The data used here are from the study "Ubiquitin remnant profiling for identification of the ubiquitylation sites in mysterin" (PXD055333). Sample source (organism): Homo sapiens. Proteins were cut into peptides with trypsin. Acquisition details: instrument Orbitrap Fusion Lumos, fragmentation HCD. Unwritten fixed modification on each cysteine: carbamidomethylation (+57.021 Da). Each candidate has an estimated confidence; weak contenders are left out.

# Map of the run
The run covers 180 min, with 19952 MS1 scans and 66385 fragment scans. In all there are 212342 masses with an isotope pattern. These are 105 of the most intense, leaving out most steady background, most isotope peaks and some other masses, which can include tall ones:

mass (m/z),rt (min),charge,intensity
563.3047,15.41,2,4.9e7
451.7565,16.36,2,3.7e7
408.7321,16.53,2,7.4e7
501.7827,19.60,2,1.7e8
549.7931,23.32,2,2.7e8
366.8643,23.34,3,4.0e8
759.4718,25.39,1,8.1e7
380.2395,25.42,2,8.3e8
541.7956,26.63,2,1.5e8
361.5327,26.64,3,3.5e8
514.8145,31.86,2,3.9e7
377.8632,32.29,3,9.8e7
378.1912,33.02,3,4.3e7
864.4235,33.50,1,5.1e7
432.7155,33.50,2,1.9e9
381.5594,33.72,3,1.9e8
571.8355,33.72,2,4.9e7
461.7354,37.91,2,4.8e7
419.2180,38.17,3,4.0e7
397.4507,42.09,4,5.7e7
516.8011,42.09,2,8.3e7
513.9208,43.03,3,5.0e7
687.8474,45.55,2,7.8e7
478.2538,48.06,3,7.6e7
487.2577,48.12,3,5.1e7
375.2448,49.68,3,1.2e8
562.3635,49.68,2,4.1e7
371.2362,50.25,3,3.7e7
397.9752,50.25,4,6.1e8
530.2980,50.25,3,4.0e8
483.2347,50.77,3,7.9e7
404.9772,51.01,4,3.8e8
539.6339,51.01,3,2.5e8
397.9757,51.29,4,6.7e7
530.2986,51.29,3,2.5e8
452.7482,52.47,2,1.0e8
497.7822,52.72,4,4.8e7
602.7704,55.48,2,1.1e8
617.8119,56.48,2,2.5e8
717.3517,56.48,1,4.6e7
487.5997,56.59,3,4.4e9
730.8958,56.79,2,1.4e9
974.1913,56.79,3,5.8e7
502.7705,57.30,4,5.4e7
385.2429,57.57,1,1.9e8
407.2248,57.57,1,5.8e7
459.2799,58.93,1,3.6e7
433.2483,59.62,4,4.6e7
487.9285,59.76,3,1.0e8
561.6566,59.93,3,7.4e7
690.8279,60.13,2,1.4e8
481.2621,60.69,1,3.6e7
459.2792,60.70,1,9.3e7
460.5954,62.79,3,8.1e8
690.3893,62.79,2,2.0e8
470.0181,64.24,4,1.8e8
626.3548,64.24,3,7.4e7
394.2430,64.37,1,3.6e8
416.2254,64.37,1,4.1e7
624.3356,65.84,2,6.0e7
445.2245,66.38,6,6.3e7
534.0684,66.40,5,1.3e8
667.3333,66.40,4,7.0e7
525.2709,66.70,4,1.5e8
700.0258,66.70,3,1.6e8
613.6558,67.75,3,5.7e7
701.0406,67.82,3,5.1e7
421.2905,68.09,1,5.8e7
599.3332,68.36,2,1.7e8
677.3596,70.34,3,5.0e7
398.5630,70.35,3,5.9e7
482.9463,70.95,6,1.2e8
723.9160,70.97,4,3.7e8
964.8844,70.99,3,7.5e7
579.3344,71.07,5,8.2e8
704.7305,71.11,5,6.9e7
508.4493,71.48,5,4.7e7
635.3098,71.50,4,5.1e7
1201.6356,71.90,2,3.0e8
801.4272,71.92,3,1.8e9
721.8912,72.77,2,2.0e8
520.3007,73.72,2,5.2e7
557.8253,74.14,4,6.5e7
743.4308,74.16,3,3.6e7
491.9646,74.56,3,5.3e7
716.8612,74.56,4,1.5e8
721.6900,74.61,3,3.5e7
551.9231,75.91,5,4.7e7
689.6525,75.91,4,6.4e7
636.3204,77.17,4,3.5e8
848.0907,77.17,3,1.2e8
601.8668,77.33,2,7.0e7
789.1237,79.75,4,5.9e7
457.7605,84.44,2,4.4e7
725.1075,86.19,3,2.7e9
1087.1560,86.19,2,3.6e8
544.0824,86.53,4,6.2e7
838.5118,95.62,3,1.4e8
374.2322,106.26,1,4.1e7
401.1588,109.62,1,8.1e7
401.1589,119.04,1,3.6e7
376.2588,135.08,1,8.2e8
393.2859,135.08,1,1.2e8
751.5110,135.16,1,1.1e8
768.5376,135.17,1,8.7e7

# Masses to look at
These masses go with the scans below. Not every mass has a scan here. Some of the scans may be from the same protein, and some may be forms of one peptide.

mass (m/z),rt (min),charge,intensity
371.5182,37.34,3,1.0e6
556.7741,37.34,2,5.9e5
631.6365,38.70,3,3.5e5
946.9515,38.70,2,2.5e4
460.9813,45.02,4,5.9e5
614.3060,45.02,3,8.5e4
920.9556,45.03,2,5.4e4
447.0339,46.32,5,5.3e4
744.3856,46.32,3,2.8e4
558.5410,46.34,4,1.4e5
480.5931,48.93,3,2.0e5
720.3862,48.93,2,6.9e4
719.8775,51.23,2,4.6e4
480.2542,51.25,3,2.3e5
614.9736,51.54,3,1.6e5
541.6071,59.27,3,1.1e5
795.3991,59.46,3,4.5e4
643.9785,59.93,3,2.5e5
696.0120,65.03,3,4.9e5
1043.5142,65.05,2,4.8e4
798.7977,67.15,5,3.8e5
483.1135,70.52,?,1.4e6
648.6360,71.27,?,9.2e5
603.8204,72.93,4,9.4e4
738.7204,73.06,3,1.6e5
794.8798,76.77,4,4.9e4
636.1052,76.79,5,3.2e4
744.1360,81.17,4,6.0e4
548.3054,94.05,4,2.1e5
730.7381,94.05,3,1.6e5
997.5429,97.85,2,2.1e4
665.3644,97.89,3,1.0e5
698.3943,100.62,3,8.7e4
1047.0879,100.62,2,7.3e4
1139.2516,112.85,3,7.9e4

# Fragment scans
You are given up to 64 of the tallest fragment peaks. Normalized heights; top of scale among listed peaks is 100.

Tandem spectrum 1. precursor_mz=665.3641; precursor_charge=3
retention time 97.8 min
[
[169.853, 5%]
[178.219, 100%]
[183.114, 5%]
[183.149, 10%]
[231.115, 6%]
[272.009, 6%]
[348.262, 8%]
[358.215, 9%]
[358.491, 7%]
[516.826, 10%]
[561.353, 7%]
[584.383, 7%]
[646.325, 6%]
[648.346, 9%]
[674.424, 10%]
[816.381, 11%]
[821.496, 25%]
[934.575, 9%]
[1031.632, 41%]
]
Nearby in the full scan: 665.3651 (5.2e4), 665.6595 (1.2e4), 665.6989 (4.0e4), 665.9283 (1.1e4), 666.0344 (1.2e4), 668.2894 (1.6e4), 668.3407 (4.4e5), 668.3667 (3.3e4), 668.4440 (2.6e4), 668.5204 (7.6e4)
Candidate: TQK[GG]TDQFPLFLIIMGK
Confidence: 90%
Protein: FAS-associated factor 1 (FAF1, Q9UNN5)
Annotation: 1031.63 [y9], 821.50 [y7], 816.38 [b6], 674.42 [y6], 934.58 [y8], 358.22 [int. FPL], 584.38 [int. PLFLI]

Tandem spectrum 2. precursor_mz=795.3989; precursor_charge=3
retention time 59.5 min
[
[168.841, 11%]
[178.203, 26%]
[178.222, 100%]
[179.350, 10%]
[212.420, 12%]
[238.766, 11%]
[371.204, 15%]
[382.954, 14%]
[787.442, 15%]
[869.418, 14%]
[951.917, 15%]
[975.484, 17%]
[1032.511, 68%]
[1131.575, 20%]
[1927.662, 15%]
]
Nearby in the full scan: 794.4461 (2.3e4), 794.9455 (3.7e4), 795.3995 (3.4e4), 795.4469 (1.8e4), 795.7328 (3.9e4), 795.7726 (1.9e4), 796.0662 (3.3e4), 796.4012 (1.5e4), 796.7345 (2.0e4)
Candidate: AGK[GG]PACALCPLVGGTSTGGPATAR
Confidence: 60%
Protein: E3 ubiquitin-protein ligase TRIM56 (TRIM56, Q9BRZ2), if the peptide is right
Annotation: 1032.51 [y12], 1131.58 [y13], 975.48 [y11], 371.20 [b3], 869.42 [b17-H2O^2]

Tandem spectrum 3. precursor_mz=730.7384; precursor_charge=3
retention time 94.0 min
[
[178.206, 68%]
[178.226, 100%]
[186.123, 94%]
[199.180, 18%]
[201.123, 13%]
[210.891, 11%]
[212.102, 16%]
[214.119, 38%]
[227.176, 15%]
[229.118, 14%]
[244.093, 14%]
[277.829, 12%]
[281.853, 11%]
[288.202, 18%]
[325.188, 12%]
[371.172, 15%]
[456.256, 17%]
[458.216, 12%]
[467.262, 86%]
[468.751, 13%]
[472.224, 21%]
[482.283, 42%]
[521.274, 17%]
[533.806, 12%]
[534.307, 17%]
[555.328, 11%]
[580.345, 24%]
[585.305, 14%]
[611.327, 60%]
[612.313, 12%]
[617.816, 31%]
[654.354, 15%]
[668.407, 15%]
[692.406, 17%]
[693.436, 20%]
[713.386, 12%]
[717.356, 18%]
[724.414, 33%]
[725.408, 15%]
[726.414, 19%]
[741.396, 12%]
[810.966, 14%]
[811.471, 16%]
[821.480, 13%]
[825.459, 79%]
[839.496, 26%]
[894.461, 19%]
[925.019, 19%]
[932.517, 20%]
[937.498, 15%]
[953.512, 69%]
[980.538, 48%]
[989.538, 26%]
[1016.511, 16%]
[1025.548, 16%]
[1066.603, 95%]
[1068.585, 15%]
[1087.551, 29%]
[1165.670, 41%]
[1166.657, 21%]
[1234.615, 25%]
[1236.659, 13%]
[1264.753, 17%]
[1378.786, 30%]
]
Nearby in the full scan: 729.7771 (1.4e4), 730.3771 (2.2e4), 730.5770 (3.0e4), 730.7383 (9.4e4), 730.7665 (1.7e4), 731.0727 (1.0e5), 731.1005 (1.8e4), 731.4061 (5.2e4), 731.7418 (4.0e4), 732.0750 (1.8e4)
Candidate: NVQDIK[GG]NVVLQTLEGHLR
Confidence: 99%
Protein: Flotillin-2 (FLOT2, Q14254)
Annotation: 1066.60 [y9], 186.12 [a2], 825.46 [y7], 953.51 [y8], 611.33 [y5], 980.54 [y16-NH3^2], 482.28 [y4], 1165.67 [y10], 214.12 [b2], 724.41 [y6], 1378.79 [y12], 925.02 [y15^2], 288.20 [y2], 1264.75 [y11], 456.26 [int. K[GG]NV], 811.47 [y13^2 M+1], 1025.55 [b8], 244.09 [int. QD], 810.97 [y13^2], 229.12 [int. DI], 468.75 [y8-NH3^2], 201.12 [int. DI-CO], 533.81 [y9^2], 555.33 [int. K[GG]NVV]

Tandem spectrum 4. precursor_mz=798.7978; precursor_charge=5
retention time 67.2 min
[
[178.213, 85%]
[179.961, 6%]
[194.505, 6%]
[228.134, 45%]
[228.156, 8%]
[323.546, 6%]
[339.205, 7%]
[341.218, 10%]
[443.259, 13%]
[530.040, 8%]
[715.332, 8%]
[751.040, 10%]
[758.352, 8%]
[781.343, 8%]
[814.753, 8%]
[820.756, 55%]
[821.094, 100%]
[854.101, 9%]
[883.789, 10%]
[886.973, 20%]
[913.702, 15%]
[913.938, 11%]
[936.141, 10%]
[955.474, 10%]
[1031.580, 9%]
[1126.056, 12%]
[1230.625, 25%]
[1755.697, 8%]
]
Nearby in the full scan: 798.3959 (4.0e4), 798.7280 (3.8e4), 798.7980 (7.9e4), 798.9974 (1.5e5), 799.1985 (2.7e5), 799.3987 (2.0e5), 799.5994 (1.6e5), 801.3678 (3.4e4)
Candidate: LNIPDTATETQCSVPIQCTDKTDK[GG]QEALFKPQAK
Confidence: 30%
Other contenders: LNIPDTATETQCSVPIQCTDK[GG]TDKQEALFKPQAK 25%
Protein: TRAF family member-associated NF-kappa-B activator (TANK, Q92844), if the peptide is right
Annotation under the best match: 821.09 [y20^3 M+1], 820.76 [y20^3], 228.13 [b2], 1230.63 [y20^2], 443.26 [y4], 341.22 [b3], 936.14 [y23^3], 955.47 [b9], 1031.58 [y9], 339.21 [int. PIQ]

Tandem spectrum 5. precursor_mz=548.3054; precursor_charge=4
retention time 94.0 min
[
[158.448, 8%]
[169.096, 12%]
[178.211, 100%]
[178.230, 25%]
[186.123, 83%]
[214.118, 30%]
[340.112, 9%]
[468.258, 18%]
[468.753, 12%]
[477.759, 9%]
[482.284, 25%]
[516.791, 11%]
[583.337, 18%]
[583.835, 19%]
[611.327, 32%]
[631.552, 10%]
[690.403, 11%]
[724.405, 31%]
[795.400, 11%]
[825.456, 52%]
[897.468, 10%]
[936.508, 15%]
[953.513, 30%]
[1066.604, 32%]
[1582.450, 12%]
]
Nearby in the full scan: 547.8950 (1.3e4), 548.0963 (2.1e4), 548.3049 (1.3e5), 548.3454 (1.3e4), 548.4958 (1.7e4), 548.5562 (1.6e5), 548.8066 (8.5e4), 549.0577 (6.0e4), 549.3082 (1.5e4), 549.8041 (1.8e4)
Same neutral mass as scan 3, at another charge and at about the same time. Recurring here: scan 3's b2, y4, y5, y6, y7, y8 and y9.
Candidate: NVQDIK[GG]NVVLQTLEGHLR
Confidence: 90%
Protein: Flotillin-2 (FLOT2, Q14254)
Annotation: 186.12 [a2], 825.46 [y7], 1066.60 [y9], 611.33 [y5], 724.41 [y6], 953.51 [y8], 214.12 [b2], 482.28 [y4], 583.84 [y10^2 M+1], 468.26 [y8-H2O^2], 583.34 [y10^2], 468.75 [y8-NH3^2], 795.40 [b6-NH3]

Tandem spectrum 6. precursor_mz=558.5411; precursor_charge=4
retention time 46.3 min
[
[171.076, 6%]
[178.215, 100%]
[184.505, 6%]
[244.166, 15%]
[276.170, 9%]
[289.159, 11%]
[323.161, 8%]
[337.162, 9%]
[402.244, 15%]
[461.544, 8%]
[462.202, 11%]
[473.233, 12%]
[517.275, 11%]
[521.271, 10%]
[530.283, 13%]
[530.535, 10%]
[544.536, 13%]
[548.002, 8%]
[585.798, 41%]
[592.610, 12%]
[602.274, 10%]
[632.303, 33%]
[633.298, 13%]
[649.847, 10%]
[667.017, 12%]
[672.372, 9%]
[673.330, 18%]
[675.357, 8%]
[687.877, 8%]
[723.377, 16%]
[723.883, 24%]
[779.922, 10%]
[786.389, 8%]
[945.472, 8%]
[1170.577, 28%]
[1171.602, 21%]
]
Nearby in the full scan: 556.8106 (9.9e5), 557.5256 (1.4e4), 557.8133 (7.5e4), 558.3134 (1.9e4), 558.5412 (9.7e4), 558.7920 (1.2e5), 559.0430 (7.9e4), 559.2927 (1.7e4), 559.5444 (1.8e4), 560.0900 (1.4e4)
Candidate: TDKQEALFKPQAK[GG]DDINR
Confidence: 99%
Protein: TRAF family member-associated NF-kappa-B activator (TANK, Q92844)
Annotation: 585.80 [y9^2], 632.30 [y5], 1170.58 [y9], 723.88 [y11^2 M+1], 723.38 [y11^2], 402.24 [y3], 473.23 [b4], 517.28 [y4], 289.16 [y2], 602.27 [b5], 779.92 [y12^2], 649.85 [y10^2], 276.17 [int. FK], 672.37 [y16^3], 337.16 [b6^2], 945.47 [y7], 786.39 [b7]

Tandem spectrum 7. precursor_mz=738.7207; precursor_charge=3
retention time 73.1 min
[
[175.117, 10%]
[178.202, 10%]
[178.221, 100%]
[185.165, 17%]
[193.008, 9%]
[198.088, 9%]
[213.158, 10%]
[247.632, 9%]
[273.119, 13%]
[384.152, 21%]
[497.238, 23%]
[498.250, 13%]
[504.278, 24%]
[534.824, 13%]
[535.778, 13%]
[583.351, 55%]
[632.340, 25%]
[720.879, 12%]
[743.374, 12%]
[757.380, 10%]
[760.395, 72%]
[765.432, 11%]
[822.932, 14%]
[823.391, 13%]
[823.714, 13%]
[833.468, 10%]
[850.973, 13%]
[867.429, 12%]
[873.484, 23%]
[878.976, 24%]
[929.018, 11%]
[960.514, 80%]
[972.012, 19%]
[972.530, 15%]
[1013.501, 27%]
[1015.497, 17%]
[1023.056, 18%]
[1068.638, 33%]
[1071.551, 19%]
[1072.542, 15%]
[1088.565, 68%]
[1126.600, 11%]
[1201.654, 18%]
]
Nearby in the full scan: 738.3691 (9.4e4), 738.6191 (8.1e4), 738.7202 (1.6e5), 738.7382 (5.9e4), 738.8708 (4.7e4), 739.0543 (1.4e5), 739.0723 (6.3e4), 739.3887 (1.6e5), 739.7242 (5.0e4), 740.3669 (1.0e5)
Candidate: EGSQLK[GG]QQIQSIQQSIER
Confidence: 99%
Protein: NHP2-like protein 1 (SNU13, P55769)
Annotation: 960.51 [y8], 760.40 [y6], 1088.57 [y9], 1013.50 [b8], 632.34 [y5], 504.28 [y4], 873.48 [y7], 497.24 [b5-H2O], 384.15 [b4-H2O], 1071.55 [y9-NH3], 1201.65 [y10], 498.25 [b8-H2O^2], 273.12 [int. GSQ], 535.78 [y9-H2O^2], 720.88 [y12-NH3^2], 867.43 [b7-H2O], 743.37 [y6-NH3], 1126.60 [b9], 757.38 [b6], 175.12 [y1]

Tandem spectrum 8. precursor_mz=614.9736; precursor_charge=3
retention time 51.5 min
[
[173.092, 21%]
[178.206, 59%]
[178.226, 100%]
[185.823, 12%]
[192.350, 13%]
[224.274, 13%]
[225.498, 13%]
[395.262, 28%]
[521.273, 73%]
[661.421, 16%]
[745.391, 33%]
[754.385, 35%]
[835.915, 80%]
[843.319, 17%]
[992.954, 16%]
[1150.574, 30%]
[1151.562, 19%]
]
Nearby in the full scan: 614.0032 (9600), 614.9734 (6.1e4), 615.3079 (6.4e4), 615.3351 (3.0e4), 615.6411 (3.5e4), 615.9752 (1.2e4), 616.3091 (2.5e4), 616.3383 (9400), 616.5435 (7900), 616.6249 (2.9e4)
Candidate: ATYDKLCK[GG]EVPNYK
Confidence: 65%
Other contenders: ATYDK[GG]LCKEVPNYK 25%
Protein: Small ribosomal subunit protein eS25 (RPS25, P62851)
Annotation under the best match: 835.92 [y12^2], 521.27 [y4], 754.39 [y11^2], 173.09 [b2], 1151.56 [y8]

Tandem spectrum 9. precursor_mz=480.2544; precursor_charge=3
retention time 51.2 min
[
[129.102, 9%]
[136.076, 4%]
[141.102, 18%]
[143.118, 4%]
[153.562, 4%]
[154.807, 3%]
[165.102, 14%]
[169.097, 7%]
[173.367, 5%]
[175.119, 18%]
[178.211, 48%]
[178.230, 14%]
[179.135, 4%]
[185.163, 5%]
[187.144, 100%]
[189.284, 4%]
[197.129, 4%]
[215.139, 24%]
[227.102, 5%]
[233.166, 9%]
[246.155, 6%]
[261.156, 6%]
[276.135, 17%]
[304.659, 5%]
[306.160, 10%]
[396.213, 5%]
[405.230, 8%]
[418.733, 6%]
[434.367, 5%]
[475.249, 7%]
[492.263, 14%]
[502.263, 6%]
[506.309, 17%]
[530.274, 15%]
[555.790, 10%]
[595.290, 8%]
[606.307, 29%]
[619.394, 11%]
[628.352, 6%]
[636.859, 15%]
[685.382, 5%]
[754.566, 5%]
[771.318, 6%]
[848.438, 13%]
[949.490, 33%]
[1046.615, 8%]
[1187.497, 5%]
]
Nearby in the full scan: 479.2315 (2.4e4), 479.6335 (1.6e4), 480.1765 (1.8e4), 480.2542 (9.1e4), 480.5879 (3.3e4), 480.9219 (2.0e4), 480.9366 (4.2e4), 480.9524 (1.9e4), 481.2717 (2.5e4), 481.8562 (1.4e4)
Candidate: TLFQTK[GG]NSVMR
Confidence: 99%
Protein: CTP synthase 1 (CTPS1, P17812)
Annotation: 187.14 [a2], 949.49 [y7], 606.31 [y5], 215.14 [b2], 175.12 [y1], 276.14 [int. FQ], 530.27 [y8-H2O^2], 492.26 [y4], 848.44 [y6], 306.16 [y2], 405.23 [y3], 475.25 [y7^2], 197.13 [b2-H2O]

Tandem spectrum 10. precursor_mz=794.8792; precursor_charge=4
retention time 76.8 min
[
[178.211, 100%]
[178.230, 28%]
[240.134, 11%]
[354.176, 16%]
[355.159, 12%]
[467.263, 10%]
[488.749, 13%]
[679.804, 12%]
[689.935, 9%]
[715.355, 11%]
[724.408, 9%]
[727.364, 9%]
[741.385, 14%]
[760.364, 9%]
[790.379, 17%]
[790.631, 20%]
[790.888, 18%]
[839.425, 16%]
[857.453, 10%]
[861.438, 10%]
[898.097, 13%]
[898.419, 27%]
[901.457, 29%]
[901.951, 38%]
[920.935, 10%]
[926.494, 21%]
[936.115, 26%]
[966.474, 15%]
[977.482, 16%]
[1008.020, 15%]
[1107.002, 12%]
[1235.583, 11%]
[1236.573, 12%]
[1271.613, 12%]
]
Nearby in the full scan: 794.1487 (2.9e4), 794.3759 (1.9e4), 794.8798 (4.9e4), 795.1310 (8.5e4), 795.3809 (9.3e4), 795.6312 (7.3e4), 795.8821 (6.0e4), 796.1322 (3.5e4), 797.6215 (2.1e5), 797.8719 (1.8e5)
Candidate: EK[GG]ISMFCHVEPEQVICVHDVSSIYR
Confidence: 90%
Protein: CTP synthase 1 (CTPS1, P17812)
Annotation: 901.95 [y15^2 M+1], 901.46 [y15^2], 790.63 [precursor-NH3^4], 790.89 [precursor-NH3^4 M+1], 790.38 [precursor-H2O^4], 354.18 [b2-H2O], 839.43 [y7], 488.75 [y8^2], 898.10 [y22^3], 679.80 [b10-NH3^2], 355.16 [b2-NH3], 1235.58 [y10], 715.36 [y12-H2O^2], 467.26 [b3-H2O], 724.41 [y6]

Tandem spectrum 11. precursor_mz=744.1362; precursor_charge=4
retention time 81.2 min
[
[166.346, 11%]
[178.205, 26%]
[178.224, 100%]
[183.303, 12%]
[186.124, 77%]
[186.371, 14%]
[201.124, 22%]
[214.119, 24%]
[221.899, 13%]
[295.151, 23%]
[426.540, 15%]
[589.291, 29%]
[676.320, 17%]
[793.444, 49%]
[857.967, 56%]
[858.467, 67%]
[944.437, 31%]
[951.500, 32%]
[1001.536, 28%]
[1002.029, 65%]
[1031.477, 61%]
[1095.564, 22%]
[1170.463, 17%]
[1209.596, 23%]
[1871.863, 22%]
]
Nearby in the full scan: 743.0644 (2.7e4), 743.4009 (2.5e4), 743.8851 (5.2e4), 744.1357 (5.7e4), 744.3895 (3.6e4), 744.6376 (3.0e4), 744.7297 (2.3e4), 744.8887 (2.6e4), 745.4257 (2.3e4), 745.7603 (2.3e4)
Candidate: NVTLQNIIDRFQK[GG]ASVSGPNSPSETR as its M+1 isotope
Confidence: 60%
Protein: E3 ubiquitin-protein ligase Midline-1 (MID1, O15344), if the peptide is right
Annotation: 186.12 [a2], 1031.48 [y10], 944.44 [y9], 589.29 [y5], 214.12 [b2], 295.15 [y5^2], 1095.56 [y19^2], 676.32 [y6]

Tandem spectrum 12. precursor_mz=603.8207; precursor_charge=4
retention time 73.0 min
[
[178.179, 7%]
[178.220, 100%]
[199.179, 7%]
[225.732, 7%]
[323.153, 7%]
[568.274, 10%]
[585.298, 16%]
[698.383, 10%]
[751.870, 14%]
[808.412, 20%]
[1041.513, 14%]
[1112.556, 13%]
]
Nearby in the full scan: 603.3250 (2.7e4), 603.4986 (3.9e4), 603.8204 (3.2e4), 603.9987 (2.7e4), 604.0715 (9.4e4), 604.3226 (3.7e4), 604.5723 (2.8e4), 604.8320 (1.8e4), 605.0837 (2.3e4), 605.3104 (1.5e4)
Candidate: DKLNNLVLFDKATYDK[GG]LCK
Confidence: 80%
Other contenders: DKLNNLVLFDK[GG]ATYDKLCK 5%
Protein: Small ribosomal subunit protein eS25 (RPS25, P62851)
Annotation under the best match: 808.41 [y12^2], 585.30 [b5], 1041.51 [y7], 751.87 [y11^2], 568.27 [b5-NH3], 698.38 [b6]

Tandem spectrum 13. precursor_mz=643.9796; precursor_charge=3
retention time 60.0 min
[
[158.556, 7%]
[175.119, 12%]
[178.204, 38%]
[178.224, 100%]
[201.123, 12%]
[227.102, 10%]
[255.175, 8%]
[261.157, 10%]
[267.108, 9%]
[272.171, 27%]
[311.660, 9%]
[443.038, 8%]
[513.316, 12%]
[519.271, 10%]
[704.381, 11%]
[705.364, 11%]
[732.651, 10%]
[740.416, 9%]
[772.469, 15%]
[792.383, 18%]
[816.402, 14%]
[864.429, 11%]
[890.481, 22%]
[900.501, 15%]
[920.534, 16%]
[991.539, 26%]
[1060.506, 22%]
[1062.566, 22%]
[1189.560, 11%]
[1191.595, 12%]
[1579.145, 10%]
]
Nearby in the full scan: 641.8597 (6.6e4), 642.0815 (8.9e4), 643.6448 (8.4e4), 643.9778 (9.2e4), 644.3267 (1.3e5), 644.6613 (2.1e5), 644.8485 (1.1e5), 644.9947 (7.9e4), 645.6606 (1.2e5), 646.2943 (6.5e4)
Candidate: HEWIGK[GG]NSASWALCR as its M+1 isotope
Confidence: 85%
Protein: E3 ubiquitin-protein ligase Midline-1 (MID1, O15344)
Annotation: 792.38 [y6], 175.12 [y1], 519.27 [y4], 227.10 [b3^2], 267.11 [b2]

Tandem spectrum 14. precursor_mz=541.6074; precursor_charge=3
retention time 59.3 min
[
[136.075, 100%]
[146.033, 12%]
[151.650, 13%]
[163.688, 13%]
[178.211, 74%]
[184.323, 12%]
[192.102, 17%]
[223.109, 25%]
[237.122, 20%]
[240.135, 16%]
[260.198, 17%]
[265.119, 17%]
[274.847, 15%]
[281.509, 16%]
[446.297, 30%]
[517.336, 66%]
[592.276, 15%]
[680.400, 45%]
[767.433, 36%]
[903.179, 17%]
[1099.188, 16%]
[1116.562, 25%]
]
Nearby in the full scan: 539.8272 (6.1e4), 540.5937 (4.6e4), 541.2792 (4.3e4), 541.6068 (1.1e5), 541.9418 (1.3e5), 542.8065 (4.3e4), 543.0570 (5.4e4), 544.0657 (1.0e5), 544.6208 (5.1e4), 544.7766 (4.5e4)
Candidate: YTK[GG]FSDSYASVIK
Confidence: 99%
Protein: CTP synthase 1 (CTPS1, P17812)
Annotation: 136.08 [Y immonium], 517.34 [y5], 680.40 [y6], 767.43 [y7], 446.30 [y4], 1116.56 [y10], 237.12 [a2], 260.20 [y2], 265.12 [b2], 592.28 [int. K[GG]FSD]

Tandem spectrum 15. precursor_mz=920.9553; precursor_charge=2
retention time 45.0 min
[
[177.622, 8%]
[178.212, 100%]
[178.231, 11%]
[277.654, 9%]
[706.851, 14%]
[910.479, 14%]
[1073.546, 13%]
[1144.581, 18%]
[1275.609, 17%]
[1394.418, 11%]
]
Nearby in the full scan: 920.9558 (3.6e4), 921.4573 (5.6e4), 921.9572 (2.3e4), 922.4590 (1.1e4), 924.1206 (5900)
Candidate: K[GG]WHMAYHGSNVAAVR
Confidence: 90%
Protein: Neuralized-like protein 4 (NEURL4, Q96JN8)
Annotation: 1144.58 [y11], 1275.61 [y12], 706.85 [y13^2], 910.48 [y9], 1073.55 [y10]

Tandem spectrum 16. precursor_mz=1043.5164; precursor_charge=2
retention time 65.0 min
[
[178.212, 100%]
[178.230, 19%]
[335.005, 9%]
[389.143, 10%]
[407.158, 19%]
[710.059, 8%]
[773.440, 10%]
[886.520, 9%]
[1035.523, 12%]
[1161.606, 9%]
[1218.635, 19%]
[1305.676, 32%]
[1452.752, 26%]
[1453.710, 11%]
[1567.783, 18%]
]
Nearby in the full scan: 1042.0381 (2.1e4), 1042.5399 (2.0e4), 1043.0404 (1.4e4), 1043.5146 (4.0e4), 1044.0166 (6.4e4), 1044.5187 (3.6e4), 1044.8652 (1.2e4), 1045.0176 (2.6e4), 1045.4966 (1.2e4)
Candidate: EYNLNFSGSSTIQEVK[GG]R
Confidence: 90%
Protein: FAS-associated factor 1 (FAF1, Q9UNN5)
Annotation: 1305.68 [y11], 1452.75 [y12], 407.16 [b3], 1218.64 [y10], 389.14 [b3-H2O], 773.44 [y5], 886.52 [y6], 1161.61 [y9]

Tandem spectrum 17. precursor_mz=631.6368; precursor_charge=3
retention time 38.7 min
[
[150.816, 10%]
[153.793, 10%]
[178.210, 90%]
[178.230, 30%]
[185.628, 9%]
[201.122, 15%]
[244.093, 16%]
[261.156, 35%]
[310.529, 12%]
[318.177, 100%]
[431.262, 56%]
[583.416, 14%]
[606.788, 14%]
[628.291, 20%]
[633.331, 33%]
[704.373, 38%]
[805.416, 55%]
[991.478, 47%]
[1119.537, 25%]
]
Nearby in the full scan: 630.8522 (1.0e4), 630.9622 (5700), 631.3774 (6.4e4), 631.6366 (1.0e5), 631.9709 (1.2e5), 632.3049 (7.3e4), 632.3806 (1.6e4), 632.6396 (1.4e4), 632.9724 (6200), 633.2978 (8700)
Candidate: QDTTSIQQGETASK[GG]ER
Confidence: 90%
Protein: CMP-sialic acid transporter (SLC35A1, P78382)
Annotation: 805.42 [y6], 991.48 [y8], 704.37 [y5], 633.33 [y4], 1119.54 [y9], 628.29 [b6-H2O], 244.09 [b2]

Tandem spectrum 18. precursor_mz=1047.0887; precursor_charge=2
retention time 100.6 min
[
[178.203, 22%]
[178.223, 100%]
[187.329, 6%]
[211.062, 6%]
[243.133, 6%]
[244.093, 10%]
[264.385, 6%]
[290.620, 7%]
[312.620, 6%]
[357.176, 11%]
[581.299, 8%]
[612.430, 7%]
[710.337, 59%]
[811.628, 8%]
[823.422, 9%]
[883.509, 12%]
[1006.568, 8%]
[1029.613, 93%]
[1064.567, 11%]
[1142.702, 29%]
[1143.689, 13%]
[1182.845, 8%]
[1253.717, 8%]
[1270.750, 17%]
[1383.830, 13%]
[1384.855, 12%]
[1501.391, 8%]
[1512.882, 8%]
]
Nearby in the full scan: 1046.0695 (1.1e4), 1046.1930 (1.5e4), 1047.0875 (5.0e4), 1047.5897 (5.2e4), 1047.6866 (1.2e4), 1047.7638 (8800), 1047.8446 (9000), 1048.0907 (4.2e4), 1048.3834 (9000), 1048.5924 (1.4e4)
Candidate: [Gln->pyro-Glu]-QILENELQIPVSK[GG]MLLK
Confidence: 90%
Protein: FAS-associated factor 1 (FAF1, Q9UNN5)
Annotation: 1029.61 [y8], 710.34 [b6], 1142.70 [y9], 1270.75 [y10], 1383.83 [y11], 1064.57 [b9], 357.18 [int. LEN], 244.09 [int. EN], 823.42 [b7], 1512.88 [y12], 581.30 [b5], 1253.72 [y10-NH3], 243.13 [int. LE]

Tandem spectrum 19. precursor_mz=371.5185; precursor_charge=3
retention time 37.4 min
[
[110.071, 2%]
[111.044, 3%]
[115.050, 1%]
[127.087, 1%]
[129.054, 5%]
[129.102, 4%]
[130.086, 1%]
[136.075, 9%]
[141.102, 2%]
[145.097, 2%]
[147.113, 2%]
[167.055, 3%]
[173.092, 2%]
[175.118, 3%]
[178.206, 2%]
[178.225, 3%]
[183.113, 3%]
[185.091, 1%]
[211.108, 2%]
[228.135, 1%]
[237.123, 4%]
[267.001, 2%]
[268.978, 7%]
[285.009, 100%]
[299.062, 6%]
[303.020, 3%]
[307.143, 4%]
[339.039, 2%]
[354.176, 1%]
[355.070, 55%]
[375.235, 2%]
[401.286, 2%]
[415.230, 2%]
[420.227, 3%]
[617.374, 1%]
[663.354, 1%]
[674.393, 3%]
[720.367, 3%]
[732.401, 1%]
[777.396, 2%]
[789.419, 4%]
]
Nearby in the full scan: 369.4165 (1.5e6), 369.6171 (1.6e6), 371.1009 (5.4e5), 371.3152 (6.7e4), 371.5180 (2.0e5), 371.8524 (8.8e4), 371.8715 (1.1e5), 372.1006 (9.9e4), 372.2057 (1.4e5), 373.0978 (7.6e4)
Candidate: ATYDK[GG]LCK
Confidence: 90%
Protein: Small ribosomal subunit protein eS25 (RPS25, P62851)
Annotation: 136.08 [Y immonium], 307.14 [y2], 129.10 [y1-H2O], 420.23 [y3], 145.10 [a2], 147.11 [y1], 777.40 [y5], 173.09 [b2], 130.09 [y1-NH3]

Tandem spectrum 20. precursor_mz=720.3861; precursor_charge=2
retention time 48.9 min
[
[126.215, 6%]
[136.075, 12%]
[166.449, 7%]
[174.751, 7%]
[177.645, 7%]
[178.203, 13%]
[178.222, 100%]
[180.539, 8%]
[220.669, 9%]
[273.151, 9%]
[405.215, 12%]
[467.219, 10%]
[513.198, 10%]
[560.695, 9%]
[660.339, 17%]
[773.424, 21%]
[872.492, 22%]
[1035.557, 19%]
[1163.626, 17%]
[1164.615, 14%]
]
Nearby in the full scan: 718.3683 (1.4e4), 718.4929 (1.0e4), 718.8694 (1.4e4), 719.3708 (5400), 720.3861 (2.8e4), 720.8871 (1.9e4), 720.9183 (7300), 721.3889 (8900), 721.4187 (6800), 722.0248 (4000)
Candidate: IYQYVINK[GG]ER
Confidence: 99%
Protein: CTP synthase 1 (CTPS1, P17812)
Annotation: 872.49 [y6], 773.42 [y5], 1035.56 [y7], 1163.63 [y8], 660.34 [y4], 136.08 [Y immonium], 405.22 [b3]

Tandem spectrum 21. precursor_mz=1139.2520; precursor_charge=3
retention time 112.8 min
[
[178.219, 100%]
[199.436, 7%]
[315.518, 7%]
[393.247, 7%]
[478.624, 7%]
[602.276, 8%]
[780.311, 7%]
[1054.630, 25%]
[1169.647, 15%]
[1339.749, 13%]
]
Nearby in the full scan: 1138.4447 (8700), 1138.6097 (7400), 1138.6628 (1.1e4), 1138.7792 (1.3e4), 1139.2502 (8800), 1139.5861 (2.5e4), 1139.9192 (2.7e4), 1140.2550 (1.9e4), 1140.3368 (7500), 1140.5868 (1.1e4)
Candidate: DNPGNFVK[GG]TEETLFEIQGIDPIASAIQNLK
Confidence: 60%
Protein: TRAF family member-associated NF-kappa-B activator (TANK, Q92844), if the peptide is right
Annotation: 1054.63 [y10], 1169.65 [y11], 1339.75 [y13], 602.28 [int. K[GG]TEE]

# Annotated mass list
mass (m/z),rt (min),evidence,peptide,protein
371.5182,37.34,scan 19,ATYDK[GG]LCK,RPS25
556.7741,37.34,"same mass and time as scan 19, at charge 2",ATYDK[GG]LCK,RPS25
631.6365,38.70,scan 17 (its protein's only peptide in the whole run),QDTTSIQQGETASK[GG]ER,SLC35A1 (rests on one peptide)
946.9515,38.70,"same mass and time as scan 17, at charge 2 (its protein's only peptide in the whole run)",QDTTSIQQGETASK[GG]ER,SLC35A1 (rests on one peptide)
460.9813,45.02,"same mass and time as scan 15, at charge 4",K[GG]WHMAYHGSNVAAVR,NEURL4
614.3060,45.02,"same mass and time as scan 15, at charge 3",K[GG]WHMAYHGSNVAAVR,NEURL4
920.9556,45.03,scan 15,K[GG]WHMAYHGSNVAAVR,NEURL4
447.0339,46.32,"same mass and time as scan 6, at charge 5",TDKQEALFKPQAK[GG]DDINR,TANK
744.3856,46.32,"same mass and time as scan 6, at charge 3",TDKQEALFKPQAK[GG]DDINR,TANK
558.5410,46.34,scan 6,TDKQEALFKPQAK[GG]DDINR,TANK
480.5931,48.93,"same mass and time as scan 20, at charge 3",IYQYVINK[GG]ER,CTPS1
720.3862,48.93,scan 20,IYQYVINK[GG]ER,CTPS1
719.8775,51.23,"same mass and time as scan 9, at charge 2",TLFQTK[GG]NSVMR,CTPS1
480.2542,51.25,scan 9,TLFQTK[GG]NSVMR,CTPS1
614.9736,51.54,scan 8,ATYDKLCK[GG]EVPNYK (site uncertain),RPS25
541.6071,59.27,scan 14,YTK[GG]FSDSYASVIK,CTPS1
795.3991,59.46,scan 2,AGK[GG]PACALCPLVGGTSTGGPATAR (uncertain),"TRIM56, if the peptide is right"
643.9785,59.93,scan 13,HEWIGK[GG]NSASWALCR as its M+1 isotope,MID1
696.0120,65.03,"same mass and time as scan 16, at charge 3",EYNLNFSGSSTIQEVK[GG]R,FAF1
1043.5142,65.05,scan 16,EYNLNFSGSSTIQEVK[GG]R,FAF1
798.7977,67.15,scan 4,LNIPDTATETQCSVPIQCTDKTDK[GG]QEALFKPQAK (only a guess),"TANK, if the peptide is right"
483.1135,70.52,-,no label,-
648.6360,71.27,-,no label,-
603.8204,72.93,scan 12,DKLNNLVLFDKATYDK[GG]LCK (site uncertain),RPS25
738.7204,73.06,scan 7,EGSQLK[GG]QQIQSIQQSIER,SNU13
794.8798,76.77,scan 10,EK[GG]ISMFCHVEPEQVICVHDVSSIYR,CTPS1
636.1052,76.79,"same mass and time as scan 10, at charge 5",EK[GG]ISMFCHVEPEQVICVHDVSSIYR,CTPS1
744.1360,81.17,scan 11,NVTLQNIIDRFQK[GG]ASVSGPNSPSETR as its M+1 isotope (uncertain),"MID1, if the peptide is right"
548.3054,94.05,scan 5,NVQDIK[GG]NVVLQTLEGHLR,FLOT2
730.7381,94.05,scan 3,NVQDIK[GG]NVVLQTLEGHLR,FLOT2
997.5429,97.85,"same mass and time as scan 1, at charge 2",TQK[GG]TDQFPLFLIIMGK,FAF1
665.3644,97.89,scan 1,TQK[GG]TDQFPLFLIIMGK,FAF1
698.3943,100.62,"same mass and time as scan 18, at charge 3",[Gln->pyro-Glu]-QILENELQIPVSK[GG]MLLK,FAF1
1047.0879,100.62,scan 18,[Gln->pyro-Glu]-QILENELQIPVSK[GG]MLLK,FAF1
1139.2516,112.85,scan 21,DNPGNFVK[GG]TEETLFEIQGIDPIASAIQNLK (uncertain),"TANK, if the peptide is right"

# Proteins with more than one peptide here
- Scans 1, 16 and 18: 3 peptides of FAS-associated factor 1 (FAF1, Q9UNN5). These scans cover residues 127-143, 206-222 and 442-457 of its 650 residues.
- Scans 8, 12 and 19: 3 peptides of Small ribosomal subunit protein eS25 (RPS25, P62851). These scans cover residues 42-66 of its 125 residues.
- Scans 9, 10, 14 and 20: 4 peptides of CTP synthase 1 (CTPS1, P17812). These scans cover residues 93-102, 228-252, 307-319 and 455-465 of its 591 residues.